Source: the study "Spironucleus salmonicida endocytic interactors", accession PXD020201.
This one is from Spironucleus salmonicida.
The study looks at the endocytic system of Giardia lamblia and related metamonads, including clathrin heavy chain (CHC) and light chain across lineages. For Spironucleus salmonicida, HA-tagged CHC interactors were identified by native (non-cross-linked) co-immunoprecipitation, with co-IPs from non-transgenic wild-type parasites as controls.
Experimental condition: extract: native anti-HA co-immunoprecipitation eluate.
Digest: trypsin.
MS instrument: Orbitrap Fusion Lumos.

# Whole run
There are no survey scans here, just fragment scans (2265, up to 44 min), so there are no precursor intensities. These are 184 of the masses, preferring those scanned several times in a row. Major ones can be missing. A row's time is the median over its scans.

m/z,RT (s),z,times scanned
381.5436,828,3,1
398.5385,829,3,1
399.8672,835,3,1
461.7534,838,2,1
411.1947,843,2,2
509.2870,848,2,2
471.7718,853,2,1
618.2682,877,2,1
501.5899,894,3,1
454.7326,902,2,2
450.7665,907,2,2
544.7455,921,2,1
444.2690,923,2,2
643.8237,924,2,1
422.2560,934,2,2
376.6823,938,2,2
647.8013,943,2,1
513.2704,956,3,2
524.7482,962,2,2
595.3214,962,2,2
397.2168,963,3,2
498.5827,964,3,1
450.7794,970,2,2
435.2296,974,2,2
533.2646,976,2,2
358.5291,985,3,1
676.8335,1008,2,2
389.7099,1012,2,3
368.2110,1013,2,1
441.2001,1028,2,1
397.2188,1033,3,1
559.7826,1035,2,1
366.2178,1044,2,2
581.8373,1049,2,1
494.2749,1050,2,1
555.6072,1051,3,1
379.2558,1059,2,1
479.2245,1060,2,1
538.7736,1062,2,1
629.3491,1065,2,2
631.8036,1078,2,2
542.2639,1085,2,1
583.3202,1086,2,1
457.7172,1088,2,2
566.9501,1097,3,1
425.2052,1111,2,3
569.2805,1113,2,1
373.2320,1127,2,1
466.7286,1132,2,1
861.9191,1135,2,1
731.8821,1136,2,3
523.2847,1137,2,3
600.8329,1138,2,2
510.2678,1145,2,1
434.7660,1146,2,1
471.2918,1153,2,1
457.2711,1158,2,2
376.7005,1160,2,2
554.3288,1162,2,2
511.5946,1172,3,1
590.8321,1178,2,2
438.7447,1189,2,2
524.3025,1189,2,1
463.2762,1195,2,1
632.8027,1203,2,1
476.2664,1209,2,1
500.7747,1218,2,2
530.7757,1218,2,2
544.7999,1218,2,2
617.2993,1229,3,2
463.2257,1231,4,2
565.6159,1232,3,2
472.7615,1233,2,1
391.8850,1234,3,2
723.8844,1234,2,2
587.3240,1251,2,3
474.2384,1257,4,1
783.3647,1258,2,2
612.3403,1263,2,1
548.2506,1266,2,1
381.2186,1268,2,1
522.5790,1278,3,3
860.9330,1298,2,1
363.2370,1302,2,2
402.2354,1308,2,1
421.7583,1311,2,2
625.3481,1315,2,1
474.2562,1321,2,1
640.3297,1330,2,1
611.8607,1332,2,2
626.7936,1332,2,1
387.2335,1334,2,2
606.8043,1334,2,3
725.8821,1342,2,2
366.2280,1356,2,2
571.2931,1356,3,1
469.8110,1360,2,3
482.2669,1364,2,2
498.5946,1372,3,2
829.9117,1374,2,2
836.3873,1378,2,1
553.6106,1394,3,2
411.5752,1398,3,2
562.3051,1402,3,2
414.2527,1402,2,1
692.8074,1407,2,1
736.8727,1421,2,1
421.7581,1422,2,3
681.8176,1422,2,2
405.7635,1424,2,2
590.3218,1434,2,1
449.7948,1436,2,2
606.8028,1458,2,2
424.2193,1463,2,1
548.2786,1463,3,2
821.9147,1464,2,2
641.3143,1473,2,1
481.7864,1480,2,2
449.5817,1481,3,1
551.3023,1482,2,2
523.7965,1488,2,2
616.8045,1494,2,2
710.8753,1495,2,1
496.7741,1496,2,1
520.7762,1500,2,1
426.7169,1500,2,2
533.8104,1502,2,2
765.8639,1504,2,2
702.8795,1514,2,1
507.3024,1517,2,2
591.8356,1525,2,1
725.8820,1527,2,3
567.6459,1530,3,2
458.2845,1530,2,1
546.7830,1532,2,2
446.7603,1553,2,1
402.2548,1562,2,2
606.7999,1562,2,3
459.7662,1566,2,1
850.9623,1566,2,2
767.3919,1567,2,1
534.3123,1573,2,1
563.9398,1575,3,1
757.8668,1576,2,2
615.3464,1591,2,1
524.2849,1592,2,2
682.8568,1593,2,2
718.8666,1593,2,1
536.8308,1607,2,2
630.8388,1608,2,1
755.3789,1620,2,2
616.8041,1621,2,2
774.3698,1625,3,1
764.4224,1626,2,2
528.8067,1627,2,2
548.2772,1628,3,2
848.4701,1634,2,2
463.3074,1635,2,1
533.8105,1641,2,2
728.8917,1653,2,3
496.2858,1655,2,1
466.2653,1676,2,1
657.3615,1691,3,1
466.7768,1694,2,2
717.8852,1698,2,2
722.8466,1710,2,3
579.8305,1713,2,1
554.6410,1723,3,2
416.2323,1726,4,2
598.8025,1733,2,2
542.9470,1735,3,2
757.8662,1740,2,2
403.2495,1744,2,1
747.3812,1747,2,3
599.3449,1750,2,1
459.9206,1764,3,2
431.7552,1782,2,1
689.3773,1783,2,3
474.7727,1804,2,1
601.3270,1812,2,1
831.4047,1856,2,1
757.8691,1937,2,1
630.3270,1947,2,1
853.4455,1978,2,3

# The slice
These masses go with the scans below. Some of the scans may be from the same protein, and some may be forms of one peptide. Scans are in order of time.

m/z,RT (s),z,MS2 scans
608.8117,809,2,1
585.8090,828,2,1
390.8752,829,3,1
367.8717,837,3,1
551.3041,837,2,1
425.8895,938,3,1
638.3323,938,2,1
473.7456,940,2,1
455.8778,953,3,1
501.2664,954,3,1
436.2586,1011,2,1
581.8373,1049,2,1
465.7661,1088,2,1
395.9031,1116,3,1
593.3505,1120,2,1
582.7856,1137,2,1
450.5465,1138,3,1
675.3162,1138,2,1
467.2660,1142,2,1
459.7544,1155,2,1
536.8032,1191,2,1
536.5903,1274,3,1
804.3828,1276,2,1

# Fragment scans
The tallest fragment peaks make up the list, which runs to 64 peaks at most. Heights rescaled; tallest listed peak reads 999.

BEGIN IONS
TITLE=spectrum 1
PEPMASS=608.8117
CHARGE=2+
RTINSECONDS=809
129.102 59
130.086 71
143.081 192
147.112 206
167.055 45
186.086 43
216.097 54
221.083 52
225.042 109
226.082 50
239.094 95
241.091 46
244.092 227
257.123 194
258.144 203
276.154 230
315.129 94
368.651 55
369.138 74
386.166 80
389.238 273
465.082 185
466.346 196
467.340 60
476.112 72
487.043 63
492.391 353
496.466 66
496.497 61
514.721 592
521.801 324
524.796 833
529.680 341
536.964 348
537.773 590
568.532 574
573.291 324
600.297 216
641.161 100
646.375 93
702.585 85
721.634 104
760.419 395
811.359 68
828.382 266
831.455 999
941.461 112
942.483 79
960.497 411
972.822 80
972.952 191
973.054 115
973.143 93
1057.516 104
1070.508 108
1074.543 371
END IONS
Best candidate: AANEANKELEK (almost certain)
Identified fragments: 129.102: y(1)-H2O, 130.086: y(1)-NH3, 143.081: b(2), 147.112: y(1), 186.086: internal AN, 216.097: internal NE-CO, 226.082: internal NE-H2O, 244.092: internal NE, 257.123: b(3), 258.144: y(2)-H2O, 276.154: y(2), 315.129: internal ANE, 369.138: b(4)-NH3, 386.166: b(4), 389.238: y(3), 537.773: y(9)^2, 573.291: y(10)^2, 600.297: precursor-NH3^2, 646.375: y(5), 760.419: y(6), 811.359: b(8)-NH3, 828.382: b(8), 831.455: y(7), 941.461: b(9), 942.483: y(8)-H2O, 960.497: y(8), 1057.516: y(9)-NH3, 1070.508: b(10), 1074.543: y(9)

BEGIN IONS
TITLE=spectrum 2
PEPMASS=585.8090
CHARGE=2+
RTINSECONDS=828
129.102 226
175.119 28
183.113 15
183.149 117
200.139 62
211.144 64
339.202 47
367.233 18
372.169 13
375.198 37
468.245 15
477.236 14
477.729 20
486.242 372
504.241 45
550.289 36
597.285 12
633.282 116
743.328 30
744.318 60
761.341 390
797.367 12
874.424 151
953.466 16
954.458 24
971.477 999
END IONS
Best candidate: AKPIQEEAER (almost certain)
Identified fragments: 175.119: y(1), 183.113: b(2)-NH3, 183.149: internal PI-CO, 200.139: b(2), 211.144: internal PI, 339.202: internal PIQ, 372.169: y(6)-H2O^2, 375.198: y(3), 468.245: internal PIQE, 477.236: y(8)-H2O^2, 477.729: y(8)-NH3^2, 486.242: y(8)^2, 504.241: y(4), 550.289: y(9)^2, 597.285: internal PIQEE, 633.282: y(5), 743.328: y(6)-H2O, 744.318: y(6)-NH3, 761.341: y(6), 874.424: y(7), 953.466: y(8)-H2O, 954.458: y(8)-NH3, 971.477: y(8)

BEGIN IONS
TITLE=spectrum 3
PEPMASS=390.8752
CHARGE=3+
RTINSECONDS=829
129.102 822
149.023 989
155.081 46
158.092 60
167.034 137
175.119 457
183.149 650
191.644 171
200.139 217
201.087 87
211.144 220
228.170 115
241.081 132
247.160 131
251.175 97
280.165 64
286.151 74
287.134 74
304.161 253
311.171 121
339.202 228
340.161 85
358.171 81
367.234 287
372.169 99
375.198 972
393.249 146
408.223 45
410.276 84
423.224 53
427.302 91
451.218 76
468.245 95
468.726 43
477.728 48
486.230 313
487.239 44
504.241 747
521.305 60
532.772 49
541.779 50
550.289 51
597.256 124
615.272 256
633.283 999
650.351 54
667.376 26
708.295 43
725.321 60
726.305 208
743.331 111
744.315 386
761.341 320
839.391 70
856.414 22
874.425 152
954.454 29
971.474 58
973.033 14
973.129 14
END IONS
The same neutral mass as scan 2, in a different charge state and at about the same time. The peaks in common include that scan's y(1), y(3), y(4), y(5), y(6), y(7), y(8) and y(9)^2.
Best candidate: AKPIQEEAER (almost certain)
Identified fragments: 158.092: y(1)-NH3, 175.119: y(1), 183.149: internal PI-CO, 200.139: b(2), 201.087: internal EA, 211.144: internal PI, 280.165: b(3)-NH3, 286.151: y(2)-H2O, 287.134: y(2)-NH3, 304.161: y(2), 339.202: internal PIQ, 358.171: y(3)-NH3, 372.169: y(6)-H2O^2, 375.198: y(3), 393.249: b(4)-NH3, 410.276: b(4), 468.245: internal PIQE, 477.728: y(8)-NH3^2, 486.230: y(4)-H2O, 504.241: y(4), 521.305: b(5)-NH3, 541.779: y(9)-NH3^2, 550.289: y(9)^2, 615.272: y(5)-H2O, 633.283: y(5), 650.351: b(6)-NH3, 667.376: b(6), 743.331: y(6)-H2O, 744.315: y(6)-NH3, 761.341: y(6), 856.414: y(7)-H2O, 874.425: y(7), 954.454: y(8)-NH3, 971.474: y(8)

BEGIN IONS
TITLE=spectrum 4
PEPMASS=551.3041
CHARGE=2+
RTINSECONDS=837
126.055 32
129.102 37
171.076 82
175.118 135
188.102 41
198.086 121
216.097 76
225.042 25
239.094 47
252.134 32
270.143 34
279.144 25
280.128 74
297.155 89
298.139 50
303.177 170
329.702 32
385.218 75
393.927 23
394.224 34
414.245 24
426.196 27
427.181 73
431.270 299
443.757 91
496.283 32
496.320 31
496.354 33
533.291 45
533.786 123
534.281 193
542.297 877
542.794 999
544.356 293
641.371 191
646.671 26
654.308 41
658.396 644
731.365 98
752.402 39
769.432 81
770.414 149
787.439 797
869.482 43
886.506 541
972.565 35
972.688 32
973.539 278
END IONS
Best candidate: QSVENLKQR (almost certain)
Identified fragments: 175.118: y(1), 188.102: a(2), 198.086: b(2)-H2O, 216.097: b(2), 297.155: b(3)-H2O, 298.139: b(3)-NH3, 303.177: y(2), 329.702: y(5)^2, 385.218: y(6)-H2O^2, 394.224: y(6)^2, 414.245: y(3)-NH3, 426.196: b(4)-H2O, 427.181: b(4)-NH3, 431.270: y(3), 443.757: y(7)^2, 542.297: precursor-H2O^2, 542.794: precursor-NH3^2, 544.356: y(4), 641.371: y(5)-NH3, 654.308: b(6)-NH3, 658.396: y(5), 769.432: y(6)-H2O, 770.414: y(6)-NH3, 787.439: y(6), 869.482: y(7)-NH3, 886.506: y(7), 973.539: y(8)

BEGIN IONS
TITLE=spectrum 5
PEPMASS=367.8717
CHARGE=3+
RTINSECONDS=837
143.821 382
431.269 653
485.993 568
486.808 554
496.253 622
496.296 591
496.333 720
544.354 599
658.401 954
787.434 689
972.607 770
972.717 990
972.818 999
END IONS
Same neutral mass as scan 4, at another charge and at about the same time. Shared peaks include that scan's y(3), y(4), y(5) and y(6).
Best candidate: QSVENLKQR (almost certain)
Identified fragments: 431.269: y(3), 544.354: y(4), 658.401: y(5), 787.434: y(6)

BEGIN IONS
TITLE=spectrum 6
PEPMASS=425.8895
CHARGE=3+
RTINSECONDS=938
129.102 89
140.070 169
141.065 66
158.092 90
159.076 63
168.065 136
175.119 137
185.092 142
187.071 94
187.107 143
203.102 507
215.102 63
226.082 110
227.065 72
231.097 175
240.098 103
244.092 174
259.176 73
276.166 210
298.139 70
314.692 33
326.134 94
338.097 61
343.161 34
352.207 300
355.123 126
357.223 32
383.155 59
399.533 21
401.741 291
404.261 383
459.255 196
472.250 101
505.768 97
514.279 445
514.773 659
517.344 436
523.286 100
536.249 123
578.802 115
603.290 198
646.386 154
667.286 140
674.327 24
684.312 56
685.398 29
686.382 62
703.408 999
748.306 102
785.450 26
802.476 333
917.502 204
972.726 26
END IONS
Best candidate: TEQDVGELKTR (almost certain)
Identified fragments: 158.092: y(1)-NH3, 159.076: internal GE-CO, 175.119: y(1), 187.071: internal GE, 187.107: internal DV-CO, 203.102: a(2), 215.102: internal DV, 231.097: b(2), 244.092: internal QD, 259.176: y(4)^2, 276.166: y(2), 314.692: y(5)-H2O^2, 343.161: internal QDV, 352.207: y(6)^2, 401.741: y(7)^2, 404.261: y(3), 459.255: y(8)^2, 514.279: y(9)-H2O^2, 514.773: y(9)-NH3^2, 517.344: y(4), 523.286: y(9)^2, 578.802: y(10)-H2O^2, 646.386: y(5), 685.398: y(6)-H2O, 686.382: y(6)-NH3, 703.408: y(6), 785.450: y(7)-NH3, 802.476: y(7), 917.502: y(8)

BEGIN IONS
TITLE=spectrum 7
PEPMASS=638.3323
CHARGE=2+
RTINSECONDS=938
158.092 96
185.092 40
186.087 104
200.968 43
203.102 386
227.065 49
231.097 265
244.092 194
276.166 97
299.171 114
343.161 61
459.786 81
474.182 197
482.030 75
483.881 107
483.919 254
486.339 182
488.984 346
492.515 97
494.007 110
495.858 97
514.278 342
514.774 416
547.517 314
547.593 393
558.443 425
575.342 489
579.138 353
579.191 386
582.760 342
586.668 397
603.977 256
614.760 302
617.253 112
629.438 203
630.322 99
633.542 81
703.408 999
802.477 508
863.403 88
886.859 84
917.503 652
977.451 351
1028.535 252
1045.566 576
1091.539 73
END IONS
The same neutral mass as scan 6, at another charge and at about the same time. Recurring here: scan 6's b(2), y(2), y(6), y(7) and y(8).
Best candidate: TEQDVGELKTR (almost certain)
Identified fragments: 158.092: y(1)-NH3, 203.102: a(2), 231.097: b(2), 244.092: internal QD, 276.166: y(2), 343.161: internal QDV, 474.182: b(4), 514.278: y(9)-H2O^2, 514.774: y(9)-NH3^2, 703.408: y(6), 802.477: y(7), 917.503: y(8), 1028.535: y(9)-NH3, 1045.566: y(9)

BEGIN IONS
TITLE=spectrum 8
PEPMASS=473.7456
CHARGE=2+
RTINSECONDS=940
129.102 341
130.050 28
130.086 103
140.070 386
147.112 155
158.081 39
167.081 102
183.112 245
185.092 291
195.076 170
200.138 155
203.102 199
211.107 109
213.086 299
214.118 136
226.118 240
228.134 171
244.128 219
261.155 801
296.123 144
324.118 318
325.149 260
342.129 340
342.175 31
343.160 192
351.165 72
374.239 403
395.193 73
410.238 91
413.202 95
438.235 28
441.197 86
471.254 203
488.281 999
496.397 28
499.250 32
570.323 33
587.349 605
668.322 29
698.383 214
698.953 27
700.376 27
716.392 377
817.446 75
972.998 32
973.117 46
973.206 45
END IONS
Best candidate: ETEVNINK (almost certain)
Identified fragments: 129.102: y(1)-H2O, 130.086: y(1)-NH3, 147.112: y(1), 200.138: internal NI-CO, 203.102: a(2), 213.086: b(2)-H2O, 214.118: internal VN, 228.134: internal NI, 244.128: y(2)-NH3, 261.155: y(2), 325.149: internal EVN-H2O, 342.129: b(3)-H2O, 342.175: internal NIN, 343.160: internal EVN, 374.239: y(3), 441.197: b(4)-H2O, 471.254: y(4)-NH3, 488.281: y(4), 570.323: y(5)-NH3, 587.349: y(5), 668.322: b(6)-H2O, 698.383: y(6)-H2O, 716.392: y(6), 817.446: y(7)

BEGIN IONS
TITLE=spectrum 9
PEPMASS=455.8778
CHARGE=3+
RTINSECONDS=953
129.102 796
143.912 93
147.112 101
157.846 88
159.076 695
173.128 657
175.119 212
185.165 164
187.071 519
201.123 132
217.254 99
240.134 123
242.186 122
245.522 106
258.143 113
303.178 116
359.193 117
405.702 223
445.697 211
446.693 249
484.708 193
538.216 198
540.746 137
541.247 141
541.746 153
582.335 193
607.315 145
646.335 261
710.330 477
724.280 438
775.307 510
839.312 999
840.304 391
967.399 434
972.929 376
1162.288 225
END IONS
Best candidate: DAVLKDADDM(ox)EK (almost certain)
Identified fragments: 129.102: y(1)-H2O, 147.112: y(1), 159.076: a(2), 187.071: b(2), 258.143: a(3), 359.193: y(3)-CH4SO, 405.702: b(8)-H2O^2, 538.216: y(4), 540.746: y(9)^2, 541.247: y(9)^2 13C, 541.746: y(9)^2 13C2, 724.280: y(6), 775.307: y(7)-CH4SO, 839.312: y(7), 967.399: y(8)

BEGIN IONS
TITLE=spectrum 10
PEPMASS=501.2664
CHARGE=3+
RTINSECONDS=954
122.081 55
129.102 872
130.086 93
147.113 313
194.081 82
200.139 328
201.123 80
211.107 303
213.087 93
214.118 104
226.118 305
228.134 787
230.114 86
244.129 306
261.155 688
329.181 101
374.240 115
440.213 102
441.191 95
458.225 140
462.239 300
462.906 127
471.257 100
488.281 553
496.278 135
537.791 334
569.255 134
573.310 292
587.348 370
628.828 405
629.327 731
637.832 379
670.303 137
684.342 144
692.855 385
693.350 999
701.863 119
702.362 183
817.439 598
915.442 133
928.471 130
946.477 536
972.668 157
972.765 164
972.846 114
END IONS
Against scan 8, the neutral mass is about 555.30 Da heavier. Shared peaks include scan 8's y(1), y(2), y(3), y(4), y(5) and y(7).
Best candidate: VQEAKETEVNINK (almost certain)
Identified fragments: 129.102: y(1)-H2O, 130.086: y(1)-NH3, 147.113: y(1), 200.139: a(2), 211.107: b(2)-NH3, 214.118: internal VN, 228.134: b(2), 244.129: y(2)-NH3, 261.155: y(2), 329.181: a(3), 374.240: y(3), 458.225: b(8)^2, 471.257: y(4)-NH3, 488.281: y(4), 537.791: y(9)^2, 573.310: y(10)^2, 587.348: y(5), 628.828: y(11)-H2O^2, 637.832: y(11)^2, 692.855: y(12)-H2O^2, 693.350: y(12)-NH3^2, 701.863: y(12)^2, 702.362: y(12)^2 13C, 817.439: y(7), 915.442: b(8), 928.471: y(8)-H2O, 946.477: y(8)

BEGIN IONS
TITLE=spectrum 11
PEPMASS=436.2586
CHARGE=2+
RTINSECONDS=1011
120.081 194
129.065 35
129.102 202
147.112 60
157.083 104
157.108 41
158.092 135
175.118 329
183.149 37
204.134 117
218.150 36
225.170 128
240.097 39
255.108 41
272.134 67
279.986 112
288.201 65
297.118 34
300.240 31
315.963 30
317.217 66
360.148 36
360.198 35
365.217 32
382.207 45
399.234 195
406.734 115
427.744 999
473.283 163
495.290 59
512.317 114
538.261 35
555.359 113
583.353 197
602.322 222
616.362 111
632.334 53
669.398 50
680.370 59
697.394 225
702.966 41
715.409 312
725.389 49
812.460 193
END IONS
Best candidate: RLELANR (almost certain)
Identified fragments: 157.108: y(1)-H2O, 158.092: y(1)-NH3, 175.118: y(1), 272.134: y(2)-NH3, 360.198: y(3), 382.207: b(3)-NH3, 399.234: b(3), 427.744: precursor-NH3^2, 473.283: y(4), 495.290: b(4)-NH3, 512.317: b(4), 555.359: a(5), 583.353: b(5), 602.322: y(5), 669.398: a(6), 680.370: b(6)-NH3, 697.394: b(6), 715.409: y(6)

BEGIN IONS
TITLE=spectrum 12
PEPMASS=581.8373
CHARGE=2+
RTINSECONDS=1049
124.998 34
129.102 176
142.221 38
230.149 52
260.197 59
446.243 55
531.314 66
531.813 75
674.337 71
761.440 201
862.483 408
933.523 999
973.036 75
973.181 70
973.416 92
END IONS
Best candidate: TKATSTEIAIK (almost certain)
Identified fragments: 129.102: y(1)-H2O, 230.149: b(2), 260.197: y(2), 531.314: y(10)^2, 531.813: y(10)^2 13C, 761.440: y(7), 862.483: y(8), 933.523: y(9)

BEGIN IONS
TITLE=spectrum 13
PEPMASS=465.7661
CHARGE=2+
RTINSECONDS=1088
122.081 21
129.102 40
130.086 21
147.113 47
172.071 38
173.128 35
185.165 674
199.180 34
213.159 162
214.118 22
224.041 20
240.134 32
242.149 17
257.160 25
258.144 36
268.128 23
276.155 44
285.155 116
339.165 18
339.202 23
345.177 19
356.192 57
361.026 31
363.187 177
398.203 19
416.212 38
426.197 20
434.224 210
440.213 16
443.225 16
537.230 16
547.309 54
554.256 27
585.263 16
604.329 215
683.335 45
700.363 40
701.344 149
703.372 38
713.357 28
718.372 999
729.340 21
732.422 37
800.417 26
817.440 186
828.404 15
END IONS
Best candidate: LVNGLASEK (almost certain)
Identified fragments: 129.102: y(1)-H2O, 130.086: y(1)-NH3, 147.113: y(1), 172.071: internal NG, 185.165: a(2), 213.159: b(2), 214.118: internal VN, 242.149: internal GLA, 258.144: y(2)-H2O, 276.155: y(2), 285.155: internal NGL, 345.177: y(3)-H2O, 356.192: internal NGLA, 363.187: y(3), 416.212: y(4)-H2O, 434.224: y(4), 547.309: y(5), 604.329: y(6), 700.363: y(7)-H2O, 701.344: y(7)-NH3, 718.372: y(7), 800.417: y(8)-NH3, 817.440: y(8)

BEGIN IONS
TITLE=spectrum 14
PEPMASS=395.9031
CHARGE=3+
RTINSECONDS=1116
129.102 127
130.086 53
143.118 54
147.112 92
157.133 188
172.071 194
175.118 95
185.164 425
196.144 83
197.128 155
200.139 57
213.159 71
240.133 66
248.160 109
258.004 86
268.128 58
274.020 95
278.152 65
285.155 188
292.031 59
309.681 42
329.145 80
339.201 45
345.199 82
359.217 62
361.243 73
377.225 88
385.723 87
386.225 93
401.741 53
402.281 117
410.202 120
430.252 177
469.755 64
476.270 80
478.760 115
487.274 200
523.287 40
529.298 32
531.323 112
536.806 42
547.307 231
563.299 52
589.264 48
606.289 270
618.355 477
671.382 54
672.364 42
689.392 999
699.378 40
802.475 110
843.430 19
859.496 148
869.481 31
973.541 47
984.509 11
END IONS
Compared with scan 13, this peptide measures about 255.17 Da heavier. Shared peaks include that scan's b(2). Shifted by that mass: that scan's y(1) to 402.281 (y(3) here), y(2) to 531.323 (y(4) here), y(3) to 618.355 (y(5) here), y(4) to 689.392 (y(6) here), y(5) to 802.475 (y(7) here).
Best candidate: LVNGLASEKVR (almost certain)
Identified fragments: 172.071: internal NG, 175.118: y(1), 185.164: a(2), 213.159: b(2), 285.155: internal NGL, 309.681: y(5)^2, 345.199: y(6)^2, 401.741: y(7)^2, 402.281: y(3), 430.252: y(8)^2, 478.760: y(9)-NH3^2, 487.274: y(9)^2, 531.323: y(4), 536.806: y(10)^2, 618.355: y(5), 671.382: y(6)-H2O, 672.364: y(6)-NH3, 689.392: y(6), 802.475: y(7), 859.496: y(8), 973.541: y(9)

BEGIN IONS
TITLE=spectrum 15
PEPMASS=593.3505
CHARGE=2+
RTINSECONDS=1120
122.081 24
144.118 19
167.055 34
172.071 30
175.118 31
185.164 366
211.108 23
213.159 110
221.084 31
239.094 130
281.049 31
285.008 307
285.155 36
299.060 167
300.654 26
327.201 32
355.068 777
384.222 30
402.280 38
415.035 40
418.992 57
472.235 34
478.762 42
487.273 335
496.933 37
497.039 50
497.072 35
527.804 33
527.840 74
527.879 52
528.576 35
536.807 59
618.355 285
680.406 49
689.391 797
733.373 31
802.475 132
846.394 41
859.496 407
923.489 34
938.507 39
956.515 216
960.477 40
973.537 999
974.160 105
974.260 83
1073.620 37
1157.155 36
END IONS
The same neutral mass as scan 14, at another charge and at about the same time. The peaks in common include that scan's y(3), y(5), y(6), y(7), y(8), y(9), y(9)^2 and y(10)^2.
Best candidate: LVNGLASEKVR (almost certain)
Identified fragments: 172.071: internal NG, 175.118: y(1), 185.164: a(2), 213.159: b(2), 285.155: internal NGL, 327.201: b(3), 384.222: b(4), 402.280: y(3), 478.762: y(9)-NH3^2, 487.273: y(9)^2, 527.804: y(10)-H2O^2, 536.807: y(10)^2, 618.355: y(5), 689.391: y(6), 802.475: y(7), 859.496: y(8), 956.515: y(9)-NH3, 973.537: y(9)

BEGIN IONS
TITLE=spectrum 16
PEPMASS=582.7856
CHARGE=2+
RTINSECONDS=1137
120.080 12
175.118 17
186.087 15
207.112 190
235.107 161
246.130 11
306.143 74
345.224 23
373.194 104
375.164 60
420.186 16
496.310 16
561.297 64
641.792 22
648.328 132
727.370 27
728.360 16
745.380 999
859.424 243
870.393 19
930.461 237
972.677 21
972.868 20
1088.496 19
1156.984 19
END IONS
Best candidate: SFANPSSEVAR (almost certain)
Identified fragments: 120.080: immonium F, 175.118: y(1), 186.087: internal AN, 207.112: a(2), 235.107: b(2), 306.143: b(3), 345.224: y(3), 373.194: y(7)^2, 420.186: b(4), 561.297: y(5), 648.328: y(6), 727.370: y(7)-H2O, 728.360: y(7)-NH3, 745.380: y(7), 859.424: y(8), 930.461: y(9)

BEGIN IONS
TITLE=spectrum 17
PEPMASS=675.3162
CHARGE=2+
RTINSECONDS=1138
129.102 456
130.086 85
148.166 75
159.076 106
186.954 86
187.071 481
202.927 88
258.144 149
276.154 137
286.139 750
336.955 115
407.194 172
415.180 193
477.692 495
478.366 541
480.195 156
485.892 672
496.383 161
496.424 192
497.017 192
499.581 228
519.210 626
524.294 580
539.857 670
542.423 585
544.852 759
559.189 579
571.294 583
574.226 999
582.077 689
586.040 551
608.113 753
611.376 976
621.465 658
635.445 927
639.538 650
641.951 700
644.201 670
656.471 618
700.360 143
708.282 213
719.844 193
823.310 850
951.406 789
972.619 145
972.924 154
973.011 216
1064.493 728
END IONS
Relative to scan 9, this peptide measures about 15.99 Da lighter. Shared peaks include that scan's b(2). Shifted by that mass: that scan's y(6) to 708.282, y(7) to 823.310, y(8) to 951.406.
Best candidate: DAVLKDADDMEK (almost certain)
Identified fragments: 129.102: y(1)-H2O, 130.086: y(1)-NH3, 159.076: a(2), 187.071: b(2), 258.144: a(3), 276.154: y(2), 286.139: b(3), 407.194: y(3), 708.282: y(6), 823.310: y(7), 951.406: y(8), 1064.493: y(9)

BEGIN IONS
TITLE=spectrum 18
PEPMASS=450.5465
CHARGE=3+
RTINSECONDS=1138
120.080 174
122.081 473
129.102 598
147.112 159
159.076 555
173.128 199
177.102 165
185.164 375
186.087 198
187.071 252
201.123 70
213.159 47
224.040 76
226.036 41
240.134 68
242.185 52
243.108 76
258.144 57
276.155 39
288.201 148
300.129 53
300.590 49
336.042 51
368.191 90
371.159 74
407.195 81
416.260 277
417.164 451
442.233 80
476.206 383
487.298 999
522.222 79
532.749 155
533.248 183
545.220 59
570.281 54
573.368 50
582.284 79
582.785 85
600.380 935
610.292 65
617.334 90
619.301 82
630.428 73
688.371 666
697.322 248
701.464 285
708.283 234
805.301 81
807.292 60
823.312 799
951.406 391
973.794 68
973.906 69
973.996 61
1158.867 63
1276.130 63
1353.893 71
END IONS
The same neutral mass as scan 17, in a different charge state and at about the same time. Recurring here: scan 17's b(2), y(2), y(3), y(6), y(7) and y(8).
Best candidate: DAVLKDADDMEK (almost certain)
Identified fragments: 129.102: y(1)-H2O, 147.112: y(1), 159.076: a(2), 187.071: b(2), 258.144: a(3), 276.155: y(2), 407.195: y(3), 476.206: y(8)^2, 522.222: y(4), 532.749: y(9)^2, 533.248: y(9)^2 13C, 582.284: y(10)^2, 582.785: y(10)^2 13C, 708.283: y(6), 805.301: y(7)-H2O, 823.312: y(7), 951.406: y(8)

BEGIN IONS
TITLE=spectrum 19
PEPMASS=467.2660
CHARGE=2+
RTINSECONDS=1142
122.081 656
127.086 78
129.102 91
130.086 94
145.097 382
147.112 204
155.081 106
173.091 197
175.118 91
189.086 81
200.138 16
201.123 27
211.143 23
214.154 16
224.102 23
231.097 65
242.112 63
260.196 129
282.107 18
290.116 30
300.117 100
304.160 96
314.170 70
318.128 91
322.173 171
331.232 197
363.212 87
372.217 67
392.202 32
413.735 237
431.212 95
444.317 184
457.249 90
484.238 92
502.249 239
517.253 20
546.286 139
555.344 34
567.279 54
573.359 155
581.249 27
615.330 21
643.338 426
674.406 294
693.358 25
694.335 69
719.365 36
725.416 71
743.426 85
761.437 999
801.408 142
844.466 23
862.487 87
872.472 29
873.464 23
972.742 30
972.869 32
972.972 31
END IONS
Compared with scan 12, the neutral mass is about 229.14 Da lighter. The peaks in common include scan 12's y(2), y(7) and y(8).
Best candidate: ATSTEIAIK (almost certain)
Identified fragments: 129.102: y(1)-H2O, 130.086: y(1)-NH3, 145.097: a(2), 147.112: y(1), 155.081: b(2)-H2O, 173.091: b(2), 189.086: internal TS, 231.097: internal TE, 242.112: b(3)-H2O, 260.196: y(2), 300.117: internal STE-H2O, 314.170: internal EIA, 318.128: internal STE, 331.232: y(3), 372.217: y(7)-H2O^2, 431.212: internal STEI, 444.317: y(4), 555.344: y(5)-H2O, 573.359: y(5), 674.406: y(6), 743.426: y(7)-H2O, 761.437: y(7), 844.466: y(8)-H2O, 862.487: y(8)
Probably mixed in: MGTPLEER (2+, m/z 466.73): 175.118: y(1), 290.116: b(3), 304.160: y(2), 546.286: y(4), 643.338: y(5), 801.408: y(7)

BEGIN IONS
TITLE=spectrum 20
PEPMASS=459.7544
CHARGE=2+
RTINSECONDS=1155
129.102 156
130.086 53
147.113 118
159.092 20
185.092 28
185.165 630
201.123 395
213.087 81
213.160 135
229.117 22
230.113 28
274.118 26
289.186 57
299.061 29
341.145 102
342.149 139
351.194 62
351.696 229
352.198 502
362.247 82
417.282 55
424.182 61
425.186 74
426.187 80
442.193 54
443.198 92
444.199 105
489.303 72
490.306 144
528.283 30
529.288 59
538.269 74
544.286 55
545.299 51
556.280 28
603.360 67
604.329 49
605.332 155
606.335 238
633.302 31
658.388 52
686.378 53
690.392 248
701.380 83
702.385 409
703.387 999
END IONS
Best candidate: DLSWKAAK (almost certain)
Identified fragments: 129.102: y(1)-H2O, 130.086: y(1)-NH3, 147.113: y(1), 159.092: immonium W, 201.123: a(2), 229.117: b(2), 289.186: y(3), 417.282: y(4), 603.360: y(5), 690.392: y(6)

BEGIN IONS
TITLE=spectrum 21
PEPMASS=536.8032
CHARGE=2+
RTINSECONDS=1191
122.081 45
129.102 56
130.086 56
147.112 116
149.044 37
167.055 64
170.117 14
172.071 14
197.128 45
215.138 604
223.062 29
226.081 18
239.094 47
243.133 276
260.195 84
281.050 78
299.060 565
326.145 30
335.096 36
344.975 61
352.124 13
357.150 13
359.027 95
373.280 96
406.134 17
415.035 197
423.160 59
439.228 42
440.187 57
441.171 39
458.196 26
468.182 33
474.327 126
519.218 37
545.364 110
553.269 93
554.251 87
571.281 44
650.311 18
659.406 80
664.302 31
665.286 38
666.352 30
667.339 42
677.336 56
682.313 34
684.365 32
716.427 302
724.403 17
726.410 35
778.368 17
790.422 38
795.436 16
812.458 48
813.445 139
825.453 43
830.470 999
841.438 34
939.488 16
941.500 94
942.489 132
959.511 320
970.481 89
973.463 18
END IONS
Best candidate: LENGNATLIK (almost certain)
Identified fragments: 129.102: y(1)-H2O, 130.086: y(1)-NH3, 147.112: y(1), 172.071: internal NG, 215.138: a(2), 243.133: b(2), 260.195: y(2), 357.150: internal NGNA, 373.280: y(3), 474.327: y(4), 545.364: y(5), 659.406: y(6), 682.313: b(7)-H2O, 716.427: y(7), 812.458: y(8)-H2O, 813.445: y(8)-NH3, 830.470: y(8), 941.500: y(9)-H2O, 942.489: y(9)-NH3, 959.511: y(9)

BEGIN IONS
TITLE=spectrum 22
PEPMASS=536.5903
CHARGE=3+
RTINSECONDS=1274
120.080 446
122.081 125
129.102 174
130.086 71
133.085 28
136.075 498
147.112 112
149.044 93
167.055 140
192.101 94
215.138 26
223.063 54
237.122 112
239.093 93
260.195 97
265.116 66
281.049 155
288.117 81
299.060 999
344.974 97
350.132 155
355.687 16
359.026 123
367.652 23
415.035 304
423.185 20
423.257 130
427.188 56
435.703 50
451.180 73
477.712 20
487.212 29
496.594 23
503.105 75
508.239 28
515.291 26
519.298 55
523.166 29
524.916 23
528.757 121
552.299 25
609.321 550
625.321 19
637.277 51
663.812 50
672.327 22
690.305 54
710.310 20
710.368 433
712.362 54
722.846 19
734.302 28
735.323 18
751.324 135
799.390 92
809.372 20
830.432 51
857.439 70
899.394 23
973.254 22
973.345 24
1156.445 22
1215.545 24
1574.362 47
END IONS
Best candidate: YTKDENFTGEYIK (almost certain)
Identified fragments: 120.080: immonium F, 129.102: y(1)-H2O, 130.086: y(1)-NH3, 136.075: immonium Y, 147.112: y(1), 237.122: a(2), 260.195: y(2), 265.116: b(2), 288.117: internal TGE, 350.132: internal GEY, 355.687: y(6)^2, 367.652: b(6)-NH3^2, 423.257: y(3), 451.180: internal TGEY, 487.212: internal KDEN, 508.239: b(4), 552.299: y(4), 609.321: y(5), 637.277: b(5), 663.812: y(11)-NH3^2, 672.327: y(11)^2, 710.368: y(6), 722.846: y(12)^2, 751.324: b(6), 857.439: y(7), 1215.545: y(10)

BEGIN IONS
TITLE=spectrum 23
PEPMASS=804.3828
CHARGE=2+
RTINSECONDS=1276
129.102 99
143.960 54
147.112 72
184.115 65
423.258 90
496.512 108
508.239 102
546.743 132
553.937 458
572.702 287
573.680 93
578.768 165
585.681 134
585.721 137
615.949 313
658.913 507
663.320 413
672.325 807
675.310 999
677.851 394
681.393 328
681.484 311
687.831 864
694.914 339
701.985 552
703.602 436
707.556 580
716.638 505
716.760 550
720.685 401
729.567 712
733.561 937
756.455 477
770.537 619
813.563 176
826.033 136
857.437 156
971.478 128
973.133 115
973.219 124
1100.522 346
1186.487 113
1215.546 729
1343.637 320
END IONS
The same neutral mass as scan 22, in a different charge state and at about the same time. Shared peaks include that scan's b(4), y(1), y(3), y(7), y(10) and y(11)^2.
Best candidate: YTKDENFTGEYIK (almost certain)
Identified fragments: 129.102: y(1)-H2O, 147.112: y(1), 423.258: y(3), 508.239: b(4), 663.320: y(11)-H2O^2, 672.325: y(11)^2, 857.437: y(7), 971.478: y(8), 1100.522: y(9), 1215.546: y(10), 1343.637: y(11)

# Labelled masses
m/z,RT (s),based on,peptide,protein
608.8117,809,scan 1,AANEANKELEK,Dynein heavy chain (V6M597)
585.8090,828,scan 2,AKPIQEEAER,Dynein heavy chain (V6M597)
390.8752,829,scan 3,AKPIQEEAER,Dynein heavy chain (V6M597)
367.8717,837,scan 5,QSVENLKQR,Dynein heavy chain (V6M597)
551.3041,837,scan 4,QSVENLKQR,Dynein heavy chain (V6M597)
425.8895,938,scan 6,TEQDVGELKTR,Dynein heavy chain (V6M597)
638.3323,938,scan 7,TEQDVGELKTR,Dynein heavy chain (V6M597)
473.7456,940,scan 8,ETEVNINK,Dynein heavy chain (V6M597)
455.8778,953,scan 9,DAVLKDADDM(ox)EK,Dynein heavy chain (V6M597)
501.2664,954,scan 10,VQEAKETEVNINK,Dynein heavy chain (V6M597)
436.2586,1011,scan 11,RLELANR,Dynein heavy chain (V6M597)
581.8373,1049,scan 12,TKATSTEIAIK,Dynein heavy chain (V6M597)
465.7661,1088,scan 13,LVNGLASEK,Dynein heavy chain (V6M597)
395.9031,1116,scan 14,LVNGLASEKVR,Dynein heavy chain (V6M597)
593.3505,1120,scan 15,LVNGLASEKVR,Dynein heavy chain (V6M597)
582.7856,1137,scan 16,SFANPSSEVAR,Dynein heavy chain (V6M597)
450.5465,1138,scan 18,DAVLKDADDMEK,Dynein heavy chain (V6M597)
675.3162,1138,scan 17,DAVLKDADDMEK,Dynein heavy chain (V6M597)
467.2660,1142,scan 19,ATSTEIAIK,Dynein heavy chain (V6M597)
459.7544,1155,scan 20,DLSWKAAK,Dynein heavy chain (V6M597)
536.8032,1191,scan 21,LENGNATLIK,Dynein heavy chain (V6M597)
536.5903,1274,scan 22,YTKDENFTGEYIK,Dynein heavy chain (V6M597)
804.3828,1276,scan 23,YTKDENFTGEYIK,Dynein heavy chain (V6M597)

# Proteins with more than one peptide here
- Scans 1, 2, 3, 4, 5, 6, 7, 8, 9, 10, 11, 12, 13, 14, 15, 16, 17, 18, 19, 20, 21, 22 and 23: 16 peptides of Dynein heavy chain (SS50377_11139, V6M597). These scans cover residues 1079-1099, 1152-1172, 1187-1197, 1215-1222, 1254-1266, 1342-1371, 1374-1382 and 1658-1681 of its 2502 residues.